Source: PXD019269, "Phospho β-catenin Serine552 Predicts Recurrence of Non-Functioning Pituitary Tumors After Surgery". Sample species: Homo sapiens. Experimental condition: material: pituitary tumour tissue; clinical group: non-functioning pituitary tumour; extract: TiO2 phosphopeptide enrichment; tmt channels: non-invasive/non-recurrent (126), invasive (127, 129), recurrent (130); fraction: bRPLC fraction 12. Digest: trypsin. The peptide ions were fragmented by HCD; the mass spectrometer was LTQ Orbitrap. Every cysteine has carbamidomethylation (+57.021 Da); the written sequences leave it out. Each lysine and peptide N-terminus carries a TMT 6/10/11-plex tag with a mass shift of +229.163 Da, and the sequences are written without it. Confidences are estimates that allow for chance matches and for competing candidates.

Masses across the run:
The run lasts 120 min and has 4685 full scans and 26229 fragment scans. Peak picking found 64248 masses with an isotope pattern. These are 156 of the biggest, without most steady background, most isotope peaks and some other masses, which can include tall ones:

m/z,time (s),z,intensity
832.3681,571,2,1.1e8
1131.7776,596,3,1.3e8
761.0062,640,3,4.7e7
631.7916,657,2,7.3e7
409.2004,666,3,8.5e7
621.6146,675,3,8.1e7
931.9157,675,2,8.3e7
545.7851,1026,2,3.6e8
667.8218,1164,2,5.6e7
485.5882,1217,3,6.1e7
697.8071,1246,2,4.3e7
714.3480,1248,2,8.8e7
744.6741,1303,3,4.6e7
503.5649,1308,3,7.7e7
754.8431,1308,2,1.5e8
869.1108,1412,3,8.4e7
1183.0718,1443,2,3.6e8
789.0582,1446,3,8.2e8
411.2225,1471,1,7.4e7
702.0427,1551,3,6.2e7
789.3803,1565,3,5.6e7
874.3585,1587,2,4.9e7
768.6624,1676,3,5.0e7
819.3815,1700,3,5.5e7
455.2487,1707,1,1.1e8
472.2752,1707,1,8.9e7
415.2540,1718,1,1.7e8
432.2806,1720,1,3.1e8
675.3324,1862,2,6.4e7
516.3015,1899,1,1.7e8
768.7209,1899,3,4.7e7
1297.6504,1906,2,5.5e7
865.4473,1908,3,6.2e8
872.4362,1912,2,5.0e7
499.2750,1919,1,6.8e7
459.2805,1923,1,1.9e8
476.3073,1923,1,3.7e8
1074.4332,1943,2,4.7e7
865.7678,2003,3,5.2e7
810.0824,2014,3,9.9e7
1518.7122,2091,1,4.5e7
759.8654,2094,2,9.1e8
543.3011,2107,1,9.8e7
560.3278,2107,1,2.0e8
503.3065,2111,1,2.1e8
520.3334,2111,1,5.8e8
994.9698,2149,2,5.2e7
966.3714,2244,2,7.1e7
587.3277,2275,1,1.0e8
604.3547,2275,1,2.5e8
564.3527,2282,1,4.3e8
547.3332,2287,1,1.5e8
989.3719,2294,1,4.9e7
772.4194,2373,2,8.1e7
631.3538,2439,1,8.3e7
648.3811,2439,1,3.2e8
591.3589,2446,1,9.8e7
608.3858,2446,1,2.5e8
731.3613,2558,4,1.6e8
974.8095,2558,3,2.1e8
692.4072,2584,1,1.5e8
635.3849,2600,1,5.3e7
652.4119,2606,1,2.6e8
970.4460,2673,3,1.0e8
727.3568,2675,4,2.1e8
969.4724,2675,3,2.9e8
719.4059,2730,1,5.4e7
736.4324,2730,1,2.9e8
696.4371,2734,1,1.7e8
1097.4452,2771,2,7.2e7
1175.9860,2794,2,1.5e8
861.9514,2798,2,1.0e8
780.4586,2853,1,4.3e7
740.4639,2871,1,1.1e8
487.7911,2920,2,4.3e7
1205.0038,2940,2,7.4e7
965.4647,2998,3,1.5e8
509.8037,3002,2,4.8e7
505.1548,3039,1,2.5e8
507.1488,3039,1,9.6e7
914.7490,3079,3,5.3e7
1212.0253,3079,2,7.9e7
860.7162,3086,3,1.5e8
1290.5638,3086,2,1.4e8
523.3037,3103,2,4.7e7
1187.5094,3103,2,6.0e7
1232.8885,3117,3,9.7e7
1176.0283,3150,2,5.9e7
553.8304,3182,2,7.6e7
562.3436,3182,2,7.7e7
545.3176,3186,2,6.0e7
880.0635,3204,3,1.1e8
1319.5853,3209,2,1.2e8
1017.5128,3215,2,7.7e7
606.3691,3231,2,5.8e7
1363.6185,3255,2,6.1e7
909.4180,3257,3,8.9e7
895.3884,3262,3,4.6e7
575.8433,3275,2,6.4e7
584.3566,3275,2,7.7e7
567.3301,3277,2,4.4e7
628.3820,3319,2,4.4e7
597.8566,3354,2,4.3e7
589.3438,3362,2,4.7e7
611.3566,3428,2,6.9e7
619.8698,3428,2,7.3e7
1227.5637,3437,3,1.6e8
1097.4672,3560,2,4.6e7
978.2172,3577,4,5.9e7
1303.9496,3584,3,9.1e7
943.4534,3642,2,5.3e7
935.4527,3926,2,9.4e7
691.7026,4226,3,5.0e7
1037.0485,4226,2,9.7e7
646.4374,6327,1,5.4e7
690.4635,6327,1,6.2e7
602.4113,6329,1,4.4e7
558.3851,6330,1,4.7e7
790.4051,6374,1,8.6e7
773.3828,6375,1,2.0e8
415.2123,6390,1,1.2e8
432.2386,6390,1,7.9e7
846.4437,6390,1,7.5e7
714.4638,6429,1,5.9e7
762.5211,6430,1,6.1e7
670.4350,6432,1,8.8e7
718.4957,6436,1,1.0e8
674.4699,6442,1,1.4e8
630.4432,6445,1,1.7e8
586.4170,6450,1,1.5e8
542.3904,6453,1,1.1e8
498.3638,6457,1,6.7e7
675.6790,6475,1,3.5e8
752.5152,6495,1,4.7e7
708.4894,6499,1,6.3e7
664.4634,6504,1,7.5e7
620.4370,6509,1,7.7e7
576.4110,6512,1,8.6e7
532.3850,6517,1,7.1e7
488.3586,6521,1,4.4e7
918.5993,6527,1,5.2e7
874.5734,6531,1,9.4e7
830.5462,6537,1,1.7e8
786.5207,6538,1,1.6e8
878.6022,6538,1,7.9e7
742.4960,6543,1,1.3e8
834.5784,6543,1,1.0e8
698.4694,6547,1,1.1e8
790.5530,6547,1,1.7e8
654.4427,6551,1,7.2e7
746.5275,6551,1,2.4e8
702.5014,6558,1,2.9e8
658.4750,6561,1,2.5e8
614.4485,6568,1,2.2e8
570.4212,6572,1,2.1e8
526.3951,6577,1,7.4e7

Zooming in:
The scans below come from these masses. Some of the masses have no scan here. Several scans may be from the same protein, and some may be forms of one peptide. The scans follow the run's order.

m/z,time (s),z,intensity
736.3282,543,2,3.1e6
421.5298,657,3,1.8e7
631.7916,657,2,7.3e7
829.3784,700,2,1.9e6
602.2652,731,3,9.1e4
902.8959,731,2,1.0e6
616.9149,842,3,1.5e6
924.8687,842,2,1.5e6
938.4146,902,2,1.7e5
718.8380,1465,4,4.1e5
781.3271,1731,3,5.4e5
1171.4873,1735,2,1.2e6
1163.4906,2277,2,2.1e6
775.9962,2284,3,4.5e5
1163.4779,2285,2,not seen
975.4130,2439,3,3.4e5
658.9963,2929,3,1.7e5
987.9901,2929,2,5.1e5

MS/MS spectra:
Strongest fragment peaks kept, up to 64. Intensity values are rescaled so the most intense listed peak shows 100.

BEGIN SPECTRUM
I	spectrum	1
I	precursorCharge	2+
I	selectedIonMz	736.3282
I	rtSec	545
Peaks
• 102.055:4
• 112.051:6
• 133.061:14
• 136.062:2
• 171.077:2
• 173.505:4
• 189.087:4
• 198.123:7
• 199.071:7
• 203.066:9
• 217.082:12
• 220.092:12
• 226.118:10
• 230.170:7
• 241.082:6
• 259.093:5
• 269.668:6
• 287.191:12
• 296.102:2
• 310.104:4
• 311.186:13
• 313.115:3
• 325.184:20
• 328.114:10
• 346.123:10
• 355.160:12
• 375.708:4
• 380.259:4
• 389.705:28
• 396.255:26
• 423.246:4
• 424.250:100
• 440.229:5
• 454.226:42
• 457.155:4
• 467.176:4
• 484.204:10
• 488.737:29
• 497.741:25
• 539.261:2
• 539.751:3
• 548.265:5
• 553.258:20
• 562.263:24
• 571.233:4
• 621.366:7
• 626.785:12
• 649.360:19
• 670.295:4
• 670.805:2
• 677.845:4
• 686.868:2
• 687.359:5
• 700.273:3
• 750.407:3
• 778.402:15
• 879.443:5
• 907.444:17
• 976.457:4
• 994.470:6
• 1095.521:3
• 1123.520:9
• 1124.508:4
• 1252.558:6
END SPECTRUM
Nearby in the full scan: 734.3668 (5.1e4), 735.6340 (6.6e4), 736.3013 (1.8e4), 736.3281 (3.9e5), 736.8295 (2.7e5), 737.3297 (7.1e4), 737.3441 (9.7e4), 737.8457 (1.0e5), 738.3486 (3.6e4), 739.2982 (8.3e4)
Suggested sequence: GHPQEESEESN
Match confidence: firm
Also possible: none
Protein: Secretogranin-1 (CHGB, P05060)
Interpreted peaks: E immonium (102.055), y1 (133.061), int(ES-CO) (189.087), int(PQ-CO) (198.123), int(ES-H2O) (199.071), y2-NH3 (203.066), int(ES) (217.082), y2 (220.092), int(PQ) (226.118), tag ion (230.170), int(EE-H2O) (241.082), int(EE) (259.093), b1 (287.191), int(EES-H2O) (328.114), int(EES) (346.123), int(PQE) (355.160), b5^2+ (389.705), a2 (396.255), b2 (424.250), b6^2+ (454.226), int(PQEE) (484.204), b7-H2O^2+ (488.737), b7^2+ (497.741), b8-H2O^2+ (553.258), b8^2+ (562.263), int(PQEES) (571.233), a4 (621.366), b9^2+ (626.785), b4 (649.360), b10^2+ (670.295), int(PQEESE) (700.273), a5 (750.407), b5 (778.402), b6 (907.444), b7-H2O (976.457), b7 (994.470), a8 (1095.521), b8 (1123.520), b9 (1252.558)

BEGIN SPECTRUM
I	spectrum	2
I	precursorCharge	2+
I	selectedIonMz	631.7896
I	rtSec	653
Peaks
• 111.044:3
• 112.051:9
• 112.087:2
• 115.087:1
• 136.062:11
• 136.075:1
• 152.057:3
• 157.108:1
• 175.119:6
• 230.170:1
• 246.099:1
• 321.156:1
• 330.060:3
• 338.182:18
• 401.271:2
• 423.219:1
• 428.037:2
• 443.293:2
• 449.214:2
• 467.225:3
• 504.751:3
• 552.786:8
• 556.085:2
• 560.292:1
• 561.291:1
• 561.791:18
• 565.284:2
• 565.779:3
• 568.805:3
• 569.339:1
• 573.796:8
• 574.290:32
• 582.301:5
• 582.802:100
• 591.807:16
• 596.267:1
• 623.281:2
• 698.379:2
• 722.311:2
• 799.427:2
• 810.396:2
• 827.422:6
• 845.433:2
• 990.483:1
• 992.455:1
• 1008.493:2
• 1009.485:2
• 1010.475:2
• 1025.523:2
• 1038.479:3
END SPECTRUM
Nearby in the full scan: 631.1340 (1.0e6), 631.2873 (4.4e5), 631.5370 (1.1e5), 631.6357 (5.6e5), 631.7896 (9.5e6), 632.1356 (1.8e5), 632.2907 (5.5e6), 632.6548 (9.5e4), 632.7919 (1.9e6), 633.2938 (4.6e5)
Suggested sequence: GRGS(ph)EEYR
Match confidence: firm
Also possible: none
Protein: Secretogranin-1 (CHGB, P05060)
Interpreted peaks: R-NH3 immonium (112.087), Y immonium (136.075), y1-H2O (157.108), y1 (175.119), tag ion (230.170), y2-NH3 (321.156), y2 (338.182), b2 (443.293), y3-H2O (449.214), y3 (467.225), b4-H3PO4 (569.339), precursor-H3PO4^2+ (582.802), y4 (596.267), precursor-NH3^2+ (623.281), b5-H3PO4 (698.379), y6-H3PO4 (722.311), b6-H3PO4 (827.422), b7-H3PO4 (990.483)

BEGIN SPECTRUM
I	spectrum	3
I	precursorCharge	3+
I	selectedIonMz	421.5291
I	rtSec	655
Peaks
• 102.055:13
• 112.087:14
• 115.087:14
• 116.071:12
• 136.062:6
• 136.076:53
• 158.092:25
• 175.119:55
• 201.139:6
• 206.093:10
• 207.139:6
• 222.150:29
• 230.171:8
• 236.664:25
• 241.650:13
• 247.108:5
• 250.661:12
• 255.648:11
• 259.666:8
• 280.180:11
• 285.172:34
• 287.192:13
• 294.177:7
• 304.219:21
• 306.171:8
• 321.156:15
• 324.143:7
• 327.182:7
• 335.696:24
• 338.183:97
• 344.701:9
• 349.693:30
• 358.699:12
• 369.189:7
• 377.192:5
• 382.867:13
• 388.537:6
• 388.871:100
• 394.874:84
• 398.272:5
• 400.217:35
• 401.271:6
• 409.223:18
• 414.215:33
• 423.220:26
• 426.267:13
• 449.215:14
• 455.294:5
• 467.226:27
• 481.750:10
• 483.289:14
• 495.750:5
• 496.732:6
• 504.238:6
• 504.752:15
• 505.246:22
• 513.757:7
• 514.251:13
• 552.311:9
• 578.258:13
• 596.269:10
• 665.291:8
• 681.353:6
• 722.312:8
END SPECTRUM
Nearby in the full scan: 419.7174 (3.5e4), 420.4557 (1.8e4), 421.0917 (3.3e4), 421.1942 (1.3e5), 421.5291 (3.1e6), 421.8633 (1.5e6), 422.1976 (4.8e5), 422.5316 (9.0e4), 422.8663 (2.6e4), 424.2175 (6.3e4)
Same neutral mass as scan 2, in a different charge state and at about the same time. The peaks in common include that scan's y1, y2, y3 and y4.
Suggested sequence: GRGS(ph)EEYR
Match confidence: firm
Also possible: none
Protein: Secretogranin-1 (CHGB, P05060)
Interpreted peaks: E immonium (102.055), R-NH3 immonium (112.087), Y immonium (136.076), y1-NH3 (158.092), y1 (175.119), b2^2+ (222.150), tag ion (230.171), b3^2+ (250.661), b4-H3PO4^2+ (285.172), b1 (287.192), y2-NH3 (321.156), y2 (338.183), b5-H3PO4^2+ (349.693), precursor-H3PO4^3+ (388.871), b6-H3PO4^2+ (414.215), b2-NH3 (426.267), y3-H2O (449.215), y3 (467.226), b3-NH3 (483.289), b7-H3PO4^2+ (495.750), y4-H2O (578.258), y4 (596.269), y5-H3PO4 (665.291), y6-H3PO4 (722.312)

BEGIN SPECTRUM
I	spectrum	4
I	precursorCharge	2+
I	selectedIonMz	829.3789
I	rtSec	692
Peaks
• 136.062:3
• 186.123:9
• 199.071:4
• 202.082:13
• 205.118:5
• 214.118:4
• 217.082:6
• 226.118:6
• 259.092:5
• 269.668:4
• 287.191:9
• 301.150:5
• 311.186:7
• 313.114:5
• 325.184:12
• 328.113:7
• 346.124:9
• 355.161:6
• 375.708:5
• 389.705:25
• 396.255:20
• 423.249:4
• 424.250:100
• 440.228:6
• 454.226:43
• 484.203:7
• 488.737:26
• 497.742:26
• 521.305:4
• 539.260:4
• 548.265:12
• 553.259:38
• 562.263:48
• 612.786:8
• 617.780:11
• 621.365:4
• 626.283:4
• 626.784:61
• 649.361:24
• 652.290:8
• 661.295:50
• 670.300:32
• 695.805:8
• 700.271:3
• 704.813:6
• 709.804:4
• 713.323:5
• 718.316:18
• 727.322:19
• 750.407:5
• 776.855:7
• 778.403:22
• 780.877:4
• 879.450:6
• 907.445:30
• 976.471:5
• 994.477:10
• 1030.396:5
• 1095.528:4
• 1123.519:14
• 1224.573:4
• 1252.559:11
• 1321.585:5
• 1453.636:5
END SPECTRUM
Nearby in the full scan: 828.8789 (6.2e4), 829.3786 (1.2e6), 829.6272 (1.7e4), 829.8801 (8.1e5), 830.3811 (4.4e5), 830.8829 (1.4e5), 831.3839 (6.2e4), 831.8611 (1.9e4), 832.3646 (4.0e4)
Relative to scan 1, this peptide measures about 186.10 Da heavier. Shared peaks include that scan's b6^2+, b7, b7^2+, b8, b8^2+, b9, b9^2+ and b10^2+.
Suggested sequence: GHPQEESEESNVS
Match confidence: firm
Also possible: none
Protein: Secretogranin-1 (CHGB, P05060)
Interpreted peaks: int(NV-CO) (186.123), int(ES-H2O) (199.071), int(SN) (202.082), y2 (205.118), int(NV) (214.118), int(ES) (217.082), int(PQ) (226.118), int(EE) (259.092), b1 (287.191), y3-H2O (301.150), int(EES-H2O) (328.113), int(EES) (346.124), int(PQE) (355.161), a2 (396.255), b2 (424.250), b6^2+ (454.226), int(PQEE) (484.203), b7-H2O^2+ (488.737), b7^2+ (497.742), b3 (521.305), b8-H2O^2+ (553.259), b8^2+ (562.263), b9-H2O^2+ (617.780), a4 (621.365), b9^2+ (626.784), b4 (649.361), b10-H2O^2+ (661.295), b10^2+ (670.300), b11-H2O^2+ (718.316), b11^2+ (727.322), a5 (750.407), b12^2+ (776.855), b5 (778.403), a6 (879.450), b6 (907.445), b7-H2O (976.471), b7 (994.477), a8 (1095.528), b8 (1123.519), a9 (1224.573), b9 (1252.559), b10-H2O (1321.585), b11 (1453.636)

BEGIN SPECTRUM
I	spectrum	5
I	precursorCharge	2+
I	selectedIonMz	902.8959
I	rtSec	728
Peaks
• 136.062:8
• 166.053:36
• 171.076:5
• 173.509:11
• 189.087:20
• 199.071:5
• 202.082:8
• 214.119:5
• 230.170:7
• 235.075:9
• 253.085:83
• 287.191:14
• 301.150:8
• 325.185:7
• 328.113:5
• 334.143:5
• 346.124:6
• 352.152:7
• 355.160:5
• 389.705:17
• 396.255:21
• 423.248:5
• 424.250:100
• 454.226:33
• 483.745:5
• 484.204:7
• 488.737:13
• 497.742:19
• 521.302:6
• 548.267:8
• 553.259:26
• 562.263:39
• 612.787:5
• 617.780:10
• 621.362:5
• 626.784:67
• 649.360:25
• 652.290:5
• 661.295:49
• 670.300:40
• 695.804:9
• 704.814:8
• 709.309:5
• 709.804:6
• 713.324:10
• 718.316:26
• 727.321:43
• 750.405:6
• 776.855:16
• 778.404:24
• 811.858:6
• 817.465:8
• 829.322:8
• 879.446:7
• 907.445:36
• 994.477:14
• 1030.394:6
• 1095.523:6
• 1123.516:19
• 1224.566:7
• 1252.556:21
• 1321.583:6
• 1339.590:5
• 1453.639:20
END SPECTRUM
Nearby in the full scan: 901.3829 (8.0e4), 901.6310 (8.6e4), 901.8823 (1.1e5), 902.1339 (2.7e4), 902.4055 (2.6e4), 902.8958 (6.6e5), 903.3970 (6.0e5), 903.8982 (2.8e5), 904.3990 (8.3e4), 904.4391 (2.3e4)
Relative to scan 4, the neutral mass is about 147.03 Da heavier. The peaks in common include scan 4's b8, b8^2+, b9, b9^2+, b10^2+, b11, b11^2+ and b12^2+. Moved by the same mass: scan 4's y2 to 352.152 (y3 here).
Suggested sequence: GHPQEESEESNVSM(ox)
Match confidence: firm
Also possible: none
Protein: Secretogranin-1 (CHGB, P05060)
Interpreted peaks: y1 (166.053), y2-CH4SO (189.087), int(SN) (202.082), int(NV) (214.119), tag ion (230.170), y2-H2O (235.075), y2 (253.085), b1 (287.191), int(SNV) (301.150), int(EES-H2O) (328.113), y3-H2O (334.143), int(EES) (346.124), y3 (352.152), int(PQE) (355.160), a2 (396.255), b2 (424.250), int(PQEE) (484.204), b7-H2O^2+ (488.737), b7^2+ (497.742), b3 (521.302), b8-H2O^2+ (553.259), b8^2+ (562.263), b9-H2O^2+ (617.780), a4 (621.362), b9^2+ (626.784), b4 (649.360), b10-H2O^2+ (661.295), b10^2+ (670.300), b11-H2O^2+ (718.316), b11^2+ (727.321), a5 (750.405), b12^2+ (776.855), b5 (778.404), b13-NH3^2+ (811.858), a6 (879.446), b6 (907.445), b7 (994.477), a8 (1095.523), b8 (1123.516), a9 (1224.566), b9 (1252.556), b10-H2O (1321.583), b10 (1339.590), b11 (1453.639)

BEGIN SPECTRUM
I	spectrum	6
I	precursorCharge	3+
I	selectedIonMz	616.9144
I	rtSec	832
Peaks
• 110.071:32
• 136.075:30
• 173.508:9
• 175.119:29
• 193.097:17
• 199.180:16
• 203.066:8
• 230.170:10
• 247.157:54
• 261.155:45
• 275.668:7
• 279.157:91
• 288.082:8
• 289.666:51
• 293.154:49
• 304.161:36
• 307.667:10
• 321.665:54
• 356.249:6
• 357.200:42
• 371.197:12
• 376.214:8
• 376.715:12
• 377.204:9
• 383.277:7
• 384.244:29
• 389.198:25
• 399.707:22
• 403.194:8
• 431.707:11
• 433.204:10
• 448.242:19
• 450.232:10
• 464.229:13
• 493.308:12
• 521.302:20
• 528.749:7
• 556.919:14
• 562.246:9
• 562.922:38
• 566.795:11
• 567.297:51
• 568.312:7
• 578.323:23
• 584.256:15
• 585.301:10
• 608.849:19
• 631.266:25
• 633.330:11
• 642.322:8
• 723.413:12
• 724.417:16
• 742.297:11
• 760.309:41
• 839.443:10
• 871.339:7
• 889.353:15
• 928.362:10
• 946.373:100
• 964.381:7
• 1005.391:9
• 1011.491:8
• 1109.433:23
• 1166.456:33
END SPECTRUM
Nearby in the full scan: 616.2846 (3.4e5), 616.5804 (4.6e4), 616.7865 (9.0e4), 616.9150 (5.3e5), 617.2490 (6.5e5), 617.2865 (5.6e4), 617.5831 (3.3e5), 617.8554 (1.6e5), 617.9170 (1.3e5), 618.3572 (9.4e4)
Suggested sequence: M(ox)AHGYGEES(ph)EEER
Match confidence: firm
Also possible: none
Protein: Secretogranin-1 (CHGB, P05060)
Interpreted peaks: H immonium (110.071), Y immonium (136.075), y1 (175.119), tag ion (230.170), b3^2+ (293.154), y2 (304.161), b4^2+ (321.665), b1 (377.204), b2-CH4SO (384.244), b5^2+ (403.194), b6^2+ (431.707), y3 (433.204), b2 (448.242), b3-CH4SO (521.302), y4 (562.246), b4-CH4SO (578.323), precursor-H3PO4^3+ (584.256), b3 (585.301), y5-H3PO4 (631.266), b4 (642.322), y6-H3PO4 (760.309), y7-H3PO4 (889.353), y8-H3PO4 (946.373), y9-H3PO4 (1109.433), y10-H3PO4 (1166.456)

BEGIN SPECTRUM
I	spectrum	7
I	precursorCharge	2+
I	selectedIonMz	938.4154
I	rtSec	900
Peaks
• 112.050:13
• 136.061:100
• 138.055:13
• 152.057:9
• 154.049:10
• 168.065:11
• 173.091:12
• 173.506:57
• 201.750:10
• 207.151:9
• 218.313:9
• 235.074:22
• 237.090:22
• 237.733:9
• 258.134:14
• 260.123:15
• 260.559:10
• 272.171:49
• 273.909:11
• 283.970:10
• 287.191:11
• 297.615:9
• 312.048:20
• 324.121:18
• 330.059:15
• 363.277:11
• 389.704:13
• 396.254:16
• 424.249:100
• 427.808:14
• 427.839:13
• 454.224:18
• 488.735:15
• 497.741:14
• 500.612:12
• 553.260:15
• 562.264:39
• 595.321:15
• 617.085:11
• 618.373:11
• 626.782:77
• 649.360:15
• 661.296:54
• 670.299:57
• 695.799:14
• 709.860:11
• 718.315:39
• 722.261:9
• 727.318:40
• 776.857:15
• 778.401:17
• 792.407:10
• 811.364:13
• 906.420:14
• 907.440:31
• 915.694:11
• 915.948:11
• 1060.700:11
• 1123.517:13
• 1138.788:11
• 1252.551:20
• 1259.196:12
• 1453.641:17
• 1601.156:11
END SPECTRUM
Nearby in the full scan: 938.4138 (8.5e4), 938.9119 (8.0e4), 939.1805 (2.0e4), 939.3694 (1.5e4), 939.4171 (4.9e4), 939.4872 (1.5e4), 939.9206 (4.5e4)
Relative to scan 5, this peptide measures about 71.04 Da heavier. Shared peaks include scan 5's b8, b8^2+, b9, b9^2+, b10^2+, b11, b11^2+ and b12^2+. Moved by the same mass: that scan's y1 to 237.090 (y2 here), y2 to 324.121 (y3 here).
Suggested sequence: GHPQEESEESNVSM(ox)A
Match confidence: firm
Also possible: none
Protein: Secretogranin-1 (CHGB, P05060)
Interpreted peaks: y2-CH4SO (173.091), int(SM(ox)) (235.074), y2 (237.090), y3-CH4SO (260.123), b1 (287.191), y3 (324.121), a2 (396.254), b2 (424.249), b7-H2O^2+ (488.735), b7^2+ (497.741), b8-H2O^2+ (553.260), b8^2+ (562.264), b9^2+ (626.782), b4 (649.360), b10-H2O^2+ (661.296), b10^2+ (670.299), b11-H2O^2+ (718.315), b11^2+ (727.318), b12^2+ (776.857), b5 (778.401), b13-H2O^2+ (811.364), b6 (907.440), b8 (1123.517), b9 (1252.551), b11 (1453.641)

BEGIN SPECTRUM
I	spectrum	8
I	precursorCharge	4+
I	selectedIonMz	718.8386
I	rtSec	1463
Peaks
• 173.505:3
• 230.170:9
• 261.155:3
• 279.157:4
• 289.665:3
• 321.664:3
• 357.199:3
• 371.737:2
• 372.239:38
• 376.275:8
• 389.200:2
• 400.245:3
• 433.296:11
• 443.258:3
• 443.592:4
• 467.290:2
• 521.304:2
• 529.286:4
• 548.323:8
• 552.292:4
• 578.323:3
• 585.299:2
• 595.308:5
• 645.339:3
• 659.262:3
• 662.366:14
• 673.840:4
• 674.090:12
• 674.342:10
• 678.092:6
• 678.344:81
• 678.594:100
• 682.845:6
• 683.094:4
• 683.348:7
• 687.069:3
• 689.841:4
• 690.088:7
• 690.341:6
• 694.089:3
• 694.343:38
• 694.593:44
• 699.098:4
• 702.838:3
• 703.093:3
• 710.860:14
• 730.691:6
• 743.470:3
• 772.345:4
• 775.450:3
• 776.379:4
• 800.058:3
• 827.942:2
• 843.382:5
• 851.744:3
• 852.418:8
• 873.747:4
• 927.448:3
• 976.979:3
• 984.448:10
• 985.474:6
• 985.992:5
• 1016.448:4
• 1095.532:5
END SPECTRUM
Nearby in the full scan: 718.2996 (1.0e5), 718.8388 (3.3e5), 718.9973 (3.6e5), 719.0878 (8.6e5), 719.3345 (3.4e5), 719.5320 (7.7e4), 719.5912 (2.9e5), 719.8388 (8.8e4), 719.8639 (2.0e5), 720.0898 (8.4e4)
Suggested sequence: M(ox)AHGYGEES(ph)EEERGLEPGKGR
Match confidence: good
Also possible: none
Protein: Secretogranin-1 (CHGB, P05060)
Interpreted peaks: tag ion (230.170), b4^2+ (321.664), y5^2+ (372.239), y9^3+ (400.245), y10^3+ (443.258), y10^3+ M+1 (443.592), b3-CH4SO (521.304), y12^3+ (529.286), b4-CH4SO (578.323), b3 (585.299), precursor-H3PO4^4+ (694.343), precursor-H3PO4^4+ M+1 (694.593), precursor-CH4SO^4+ (702.838), precursor-CH4SO^4+ M+1 (703.093), y5 (743.470), y13-H3PO4^2+ (827.942), b7-CH4SO (927.448), b16-H3PO4^2+ (1016.448), y18-H3PO4^2+ (1095.532)

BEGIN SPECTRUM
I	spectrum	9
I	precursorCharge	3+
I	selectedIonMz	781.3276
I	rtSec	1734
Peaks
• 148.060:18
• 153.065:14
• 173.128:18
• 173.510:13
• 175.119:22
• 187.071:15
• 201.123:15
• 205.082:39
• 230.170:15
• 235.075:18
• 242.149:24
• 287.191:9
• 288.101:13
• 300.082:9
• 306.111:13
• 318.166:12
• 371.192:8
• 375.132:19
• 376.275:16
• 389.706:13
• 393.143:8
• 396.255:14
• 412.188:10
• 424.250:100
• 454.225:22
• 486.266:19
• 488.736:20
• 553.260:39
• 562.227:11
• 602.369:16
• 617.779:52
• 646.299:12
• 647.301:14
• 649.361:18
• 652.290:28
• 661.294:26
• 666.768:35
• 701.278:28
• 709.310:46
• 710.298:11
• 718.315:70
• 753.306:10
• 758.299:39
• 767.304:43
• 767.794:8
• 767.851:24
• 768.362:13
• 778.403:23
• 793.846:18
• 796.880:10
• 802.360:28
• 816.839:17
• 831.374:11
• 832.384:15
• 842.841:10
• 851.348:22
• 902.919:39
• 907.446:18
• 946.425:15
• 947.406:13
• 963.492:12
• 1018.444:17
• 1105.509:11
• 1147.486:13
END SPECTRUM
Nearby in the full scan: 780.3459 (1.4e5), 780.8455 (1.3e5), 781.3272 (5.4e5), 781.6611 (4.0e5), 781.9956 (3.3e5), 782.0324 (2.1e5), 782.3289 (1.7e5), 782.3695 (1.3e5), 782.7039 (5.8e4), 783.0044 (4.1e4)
Compared with scan 7, this peptide measures about 466.14 Da heavier. The peaks in common include scan 7's b1, b2, b4, b5 and b6.
Suggested sequence: GHPQEES(ph)EESNVSM(ox)ASLGE
Match confidence: firm
Also possible: none
Protein: Secretogranin-1 (CHGB, P05060)
Interpreted peaks: y1 (148.060), int(SL-CO) (173.128), y2-H2O (187.071), int(SL) (201.123), y2 (205.082), tag ion (230.170), int(SM(ox)) (235.075), b1 (287.191), int(SM(ox)A-H2O) (288.101), int(SM(ox)A) (306.111), y3 (318.166), b5^2+ (389.706), int(SM(ox)AS) (393.143), a2 (396.255), b2 (424.250), b6^2+ (454.225), b7-H3PO4^2+ (488.736), b8-H3PO4^2+ (553.260), b9-H3PO4^2+ (617.779), y7-CH4SO (646.299), b4 (649.361), b10-H3PO4^2+ (661.294), b9^2+ (666.768), b10-H2O^2+ (701.278), y7 (710.298), b11-H3PO4^2+ (718.315), b11-H2O^2+ (758.299), b11^2+ (767.304), b12-H3PO4^2+ (767.851), b5 (778.403), b12^2+ (816.839), b13-H2O^2+ (851.348), b6 (907.446), b8-H3PO4 (1105.509)

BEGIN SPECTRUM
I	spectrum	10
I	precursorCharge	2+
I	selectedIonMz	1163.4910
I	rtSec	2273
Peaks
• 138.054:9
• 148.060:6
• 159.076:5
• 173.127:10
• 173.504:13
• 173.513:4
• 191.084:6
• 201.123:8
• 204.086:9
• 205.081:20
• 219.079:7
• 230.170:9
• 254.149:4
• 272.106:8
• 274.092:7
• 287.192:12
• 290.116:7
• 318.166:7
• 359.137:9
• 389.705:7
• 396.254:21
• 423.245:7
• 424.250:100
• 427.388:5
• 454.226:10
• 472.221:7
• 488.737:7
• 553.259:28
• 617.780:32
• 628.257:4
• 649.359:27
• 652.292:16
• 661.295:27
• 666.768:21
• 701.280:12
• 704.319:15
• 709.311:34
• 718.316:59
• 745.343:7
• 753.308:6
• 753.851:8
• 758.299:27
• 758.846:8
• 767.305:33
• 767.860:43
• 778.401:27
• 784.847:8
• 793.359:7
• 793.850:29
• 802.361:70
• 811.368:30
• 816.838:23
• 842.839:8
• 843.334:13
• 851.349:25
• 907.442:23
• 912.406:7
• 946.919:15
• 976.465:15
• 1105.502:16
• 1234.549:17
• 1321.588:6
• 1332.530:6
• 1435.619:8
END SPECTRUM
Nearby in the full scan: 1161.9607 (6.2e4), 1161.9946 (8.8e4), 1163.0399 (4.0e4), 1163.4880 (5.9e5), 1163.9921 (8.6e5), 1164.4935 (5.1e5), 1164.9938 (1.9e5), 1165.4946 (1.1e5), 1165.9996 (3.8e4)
Against scan 9, the neutral mass is about 15.99 Da lighter. The peaks in common include scan 9's b5, b6, b9^2+, b11^2+, b12^2+, y1, y2 and y3.
Suggested sequence: GHPQEES(ph)EESNVSMASLGE
Match confidence: firm
Also possible: none
Protein: Secretogranin-1 (CHGB, P05060)
Interpreted peaks: y1 (148.060), int(AS) (159.076), int(SL-CO) (173.127), int(SM-CO) (191.084), int(SL) (201.123), y2 (205.081), int(SM) (219.079), tag ion (230.170), int(SMA-H2O) (272.106), b1 (287.192), int(SMA) (290.116), y3 (318.166), a2 (396.254), b2 (424.250), b9-H3PO4^2+ (617.780), b4 (649.359), b10-H3PO4^2+ (661.295), b9^2+ (666.768), b10-H2O^2+ (701.280), b11-H3PO4^2+ (718.316), b11-H2O^2+ (758.299), b11^2+ (767.305), b5 (778.401), b13-H3PO4^2+ (811.368), b12^2+ (816.838), b13-H2O^2+ (851.349), b6 (907.442), b15-H3PO4^2+ (912.406), b7-H3PO4 (976.465), b8-H3PO4 (1105.502), b9-H3PO4 (1234.549), b10-H3PO4 (1321.588), b9 (1332.530), b11-H3PO4 (1435.619)

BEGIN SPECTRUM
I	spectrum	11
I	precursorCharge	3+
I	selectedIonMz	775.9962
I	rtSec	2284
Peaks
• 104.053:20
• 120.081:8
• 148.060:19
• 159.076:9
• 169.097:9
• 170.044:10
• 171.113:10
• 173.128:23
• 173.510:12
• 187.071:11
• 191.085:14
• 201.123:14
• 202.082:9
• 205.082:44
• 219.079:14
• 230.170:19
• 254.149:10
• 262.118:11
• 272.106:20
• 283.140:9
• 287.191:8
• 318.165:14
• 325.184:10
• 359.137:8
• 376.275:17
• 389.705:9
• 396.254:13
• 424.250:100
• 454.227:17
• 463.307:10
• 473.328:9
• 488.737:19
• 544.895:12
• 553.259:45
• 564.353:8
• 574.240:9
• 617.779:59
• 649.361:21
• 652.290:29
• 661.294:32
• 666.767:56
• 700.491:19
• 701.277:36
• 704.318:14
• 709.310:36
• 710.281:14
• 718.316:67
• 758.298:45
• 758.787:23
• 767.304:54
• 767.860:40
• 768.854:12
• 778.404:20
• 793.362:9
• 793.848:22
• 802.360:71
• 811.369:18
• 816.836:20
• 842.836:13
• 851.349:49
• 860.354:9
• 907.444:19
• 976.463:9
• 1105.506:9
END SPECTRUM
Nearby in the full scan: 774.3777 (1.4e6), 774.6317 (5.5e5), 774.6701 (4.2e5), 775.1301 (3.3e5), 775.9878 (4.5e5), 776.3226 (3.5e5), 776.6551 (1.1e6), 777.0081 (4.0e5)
The same neutral mass as scan 10, at another charge and at about the same time. Shared peaks include that scan's b5, b6, b9^2+, b11^2+, b12^2+, y1, y2 and y3.
Suggested sequence: GHPQEES(ph)EESNVSMASLGE
Match confidence: firm
Also possible: none
Protein: Secretogranin-1 (CHGB, P05060)
Interpreted peaks: M immonium (104.053), y1 (148.060), int(AS) (159.076), int(LG) (171.113), int(SL-CO) (173.128), y2-H2O (187.071), int(SM-CO) (191.085), int(SL) (201.123), int(SN) (202.082), y2 (205.082), int(SM) (219.079), tag ion (230.170), b1 (287.191), y3 (318.165), b4^2+ (325.184), b5^2+ (389.705), a2 (396.254), b2 (424.250), b6^2+ (454.227), b7-H3PO4^2+ (488.737), b8-H3PO4^2+ (553.259), b9-H3PO4^2+ (617.779), b4 (649.361), b10-H3PO4^2+ (661.294), b9^2+ (666.767), b10-H2O^2+ (701.277), b10^2+ (710.281), b11-H3PO4^2+ (718.316), b11-H2O^2+ (758.298), b11-NH3^2+ (758.787), b11^2+ (767.304), b5 (778.404), b13-H3PO4^2+ (811.369), b12^2+ (816.836), b13-H2O^2+ (851.349), b13^2+ (860.354), b6 (907.444), b7-H3PO4 (976.463), b8-H3PO4 (1105.506)

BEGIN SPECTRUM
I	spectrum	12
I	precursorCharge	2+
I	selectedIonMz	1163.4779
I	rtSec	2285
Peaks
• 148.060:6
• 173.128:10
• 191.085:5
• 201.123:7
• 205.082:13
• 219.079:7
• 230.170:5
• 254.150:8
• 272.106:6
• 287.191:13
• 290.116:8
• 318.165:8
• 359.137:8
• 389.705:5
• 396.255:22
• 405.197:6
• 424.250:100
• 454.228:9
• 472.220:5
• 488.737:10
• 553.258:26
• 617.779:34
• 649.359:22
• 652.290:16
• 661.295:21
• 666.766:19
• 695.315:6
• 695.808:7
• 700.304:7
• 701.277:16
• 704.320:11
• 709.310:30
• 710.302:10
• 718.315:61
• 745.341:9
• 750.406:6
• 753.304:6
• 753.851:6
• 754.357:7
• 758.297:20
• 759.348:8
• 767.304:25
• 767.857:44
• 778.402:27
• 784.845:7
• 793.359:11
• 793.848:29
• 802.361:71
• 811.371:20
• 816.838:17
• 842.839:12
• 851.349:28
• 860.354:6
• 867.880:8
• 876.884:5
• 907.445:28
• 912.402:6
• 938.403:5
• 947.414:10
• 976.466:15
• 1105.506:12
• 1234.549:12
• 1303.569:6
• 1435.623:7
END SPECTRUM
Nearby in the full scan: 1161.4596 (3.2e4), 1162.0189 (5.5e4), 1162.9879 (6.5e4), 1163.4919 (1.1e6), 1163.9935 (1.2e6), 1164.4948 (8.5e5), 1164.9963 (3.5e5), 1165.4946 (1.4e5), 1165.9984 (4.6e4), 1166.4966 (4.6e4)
The same neutral mass as scan 11, in a different charge state and at about the same time. Recurring here: scan 11's b6, b9^2+, b11^2+, b12^2+, b13^2+, y1, y2 and y3.
Suggested sequence: GHPQEES(ph)EESNVSMASLGE
Match confidence: good
Also possible: none
Protein: Secretogranin-1 (CHGB, P05060)
Interpreted peaks: y1 (148.060), int(SL-CO) (173.128), int(SM-CO) (191.085), int(SL) (201.123), y2 (205.082), int(SM) (219.079), tag ion (230.170), int(SMA-H2O) (272.106), b1 (287.191), int(SMA) (290.116), y3 (318.165), a2 (396.255), y4 (405.197), b2 (424.250), b9-H3PO4^2+ (617.779), b4 (649.359), b10-H3PO4^2+ (661.295), b9^2+ (666.766), b10-H2O^2+ (701.277), b11-H3PO4^2+ (718.315), a5 (750.406), b11-H2O^2+ (758.297), b11^2+ (767.304), b12-H3PO4^2+ (767.857), b5 (778.402), b13-H3PO4^2+ (811.371), b12^2+ (816.838), b13-H2O^2+ (851.349), b13^2+ (860.354), b14-H3PO4^2+ (876.884), b6 (907.445), b15-H3PO4^2+ (912.402), b7-H3PO4 (976.466), b8-H3PO4 (1105.506), b9-H3PO4 (1234.549), b11-H3PO4 (1435.623)

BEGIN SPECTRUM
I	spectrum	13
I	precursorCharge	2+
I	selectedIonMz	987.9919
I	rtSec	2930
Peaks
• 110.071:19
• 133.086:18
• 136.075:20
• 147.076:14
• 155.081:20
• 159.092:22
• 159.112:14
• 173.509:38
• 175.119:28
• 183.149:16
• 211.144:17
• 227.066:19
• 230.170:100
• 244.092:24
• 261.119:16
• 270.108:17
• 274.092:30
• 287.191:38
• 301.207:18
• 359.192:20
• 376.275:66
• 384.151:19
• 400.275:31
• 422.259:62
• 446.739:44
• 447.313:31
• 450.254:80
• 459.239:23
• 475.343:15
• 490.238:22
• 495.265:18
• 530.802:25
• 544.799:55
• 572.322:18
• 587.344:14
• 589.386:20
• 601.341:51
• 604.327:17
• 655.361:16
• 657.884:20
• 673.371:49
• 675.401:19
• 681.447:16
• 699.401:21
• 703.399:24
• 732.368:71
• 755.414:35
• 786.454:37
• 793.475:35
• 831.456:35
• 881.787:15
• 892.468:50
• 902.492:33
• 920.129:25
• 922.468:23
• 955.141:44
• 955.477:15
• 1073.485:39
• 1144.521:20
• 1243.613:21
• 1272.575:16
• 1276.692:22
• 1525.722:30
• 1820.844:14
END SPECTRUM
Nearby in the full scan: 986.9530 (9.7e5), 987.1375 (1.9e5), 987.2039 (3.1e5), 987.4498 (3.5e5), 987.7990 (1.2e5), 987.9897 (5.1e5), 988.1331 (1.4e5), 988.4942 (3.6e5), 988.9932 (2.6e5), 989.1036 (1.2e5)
Suggested sequence: GYPGVQAPEDLEWER
Match confidence: firm
Also possible: none
Protein: Secretogranin-1 (CHGB, P05060)
Interpreted peaks: Y immonium (136.075), W immonium (159.092), y1 (175.119), tag ion (230.170), b1 (287.191), a2 (422.259), b2 (450.254), y3 (490.238), b4 (604.327), a5 (675.401), b5 (703.399), y5 (732.368), b6 (831.456), b7 (902.492), y8 (1073.485), y9 (1144.521), b10 (1243.613), y10 (1272.575), y13 (1525.722)

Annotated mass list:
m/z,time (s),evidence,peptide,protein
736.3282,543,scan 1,GHPQEESEESN,CHGB
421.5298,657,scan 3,GRGS(ph)EEYR,CHGB
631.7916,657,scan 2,GRGS(ph)EEYR,CHGB
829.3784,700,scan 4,GHPQEESEESNVS,CHGB
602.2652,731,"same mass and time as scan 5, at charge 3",GHPQEESEESNVSM(ox),CHGB
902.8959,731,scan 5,GHPQEESEESNVSM(ox),CHGB
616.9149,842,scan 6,M(ox)AHGYGEES(ph)EEER,CHGB
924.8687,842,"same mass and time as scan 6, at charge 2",M(ox)AHGYGEES(ph)EEER,CHGB
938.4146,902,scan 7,GHPQEESEESNVSM(ox)A,CHGB
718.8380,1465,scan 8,M(ox)AHGYGEES(ph)EEERGLEPGKGR,CHGB
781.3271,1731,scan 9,GHPQEES(ph)EESNVSM(ox)ASLGE,CHGB
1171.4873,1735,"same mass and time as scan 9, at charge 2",GHPQEES(ph)EESNVSM(ox)ASLGE,CHGB
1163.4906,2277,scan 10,GHPQEES(ph)EESNVSMASLGE,CHGB
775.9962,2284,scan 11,GHPQEES(ph)EESNVSMASLGE,CHGB
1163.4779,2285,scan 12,GHPQEES(ph)EESNVSMASLGE,CHGB
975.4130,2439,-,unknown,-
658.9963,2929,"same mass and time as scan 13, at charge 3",GYPGVQAPEDLEWER,CHGB
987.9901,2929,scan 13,GYPGVQAPEDLEWER,CHGB

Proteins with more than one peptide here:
- Scans 1, 2, 3, 4, 5, 6, 7, 8, 9, 10, 11, 12 and 13: 9 peptides of Secretogranin-1 (CHGB, P05060). These scans cover residues 305-323, 347-361, 364-371 and 397-417 of its 677 residues.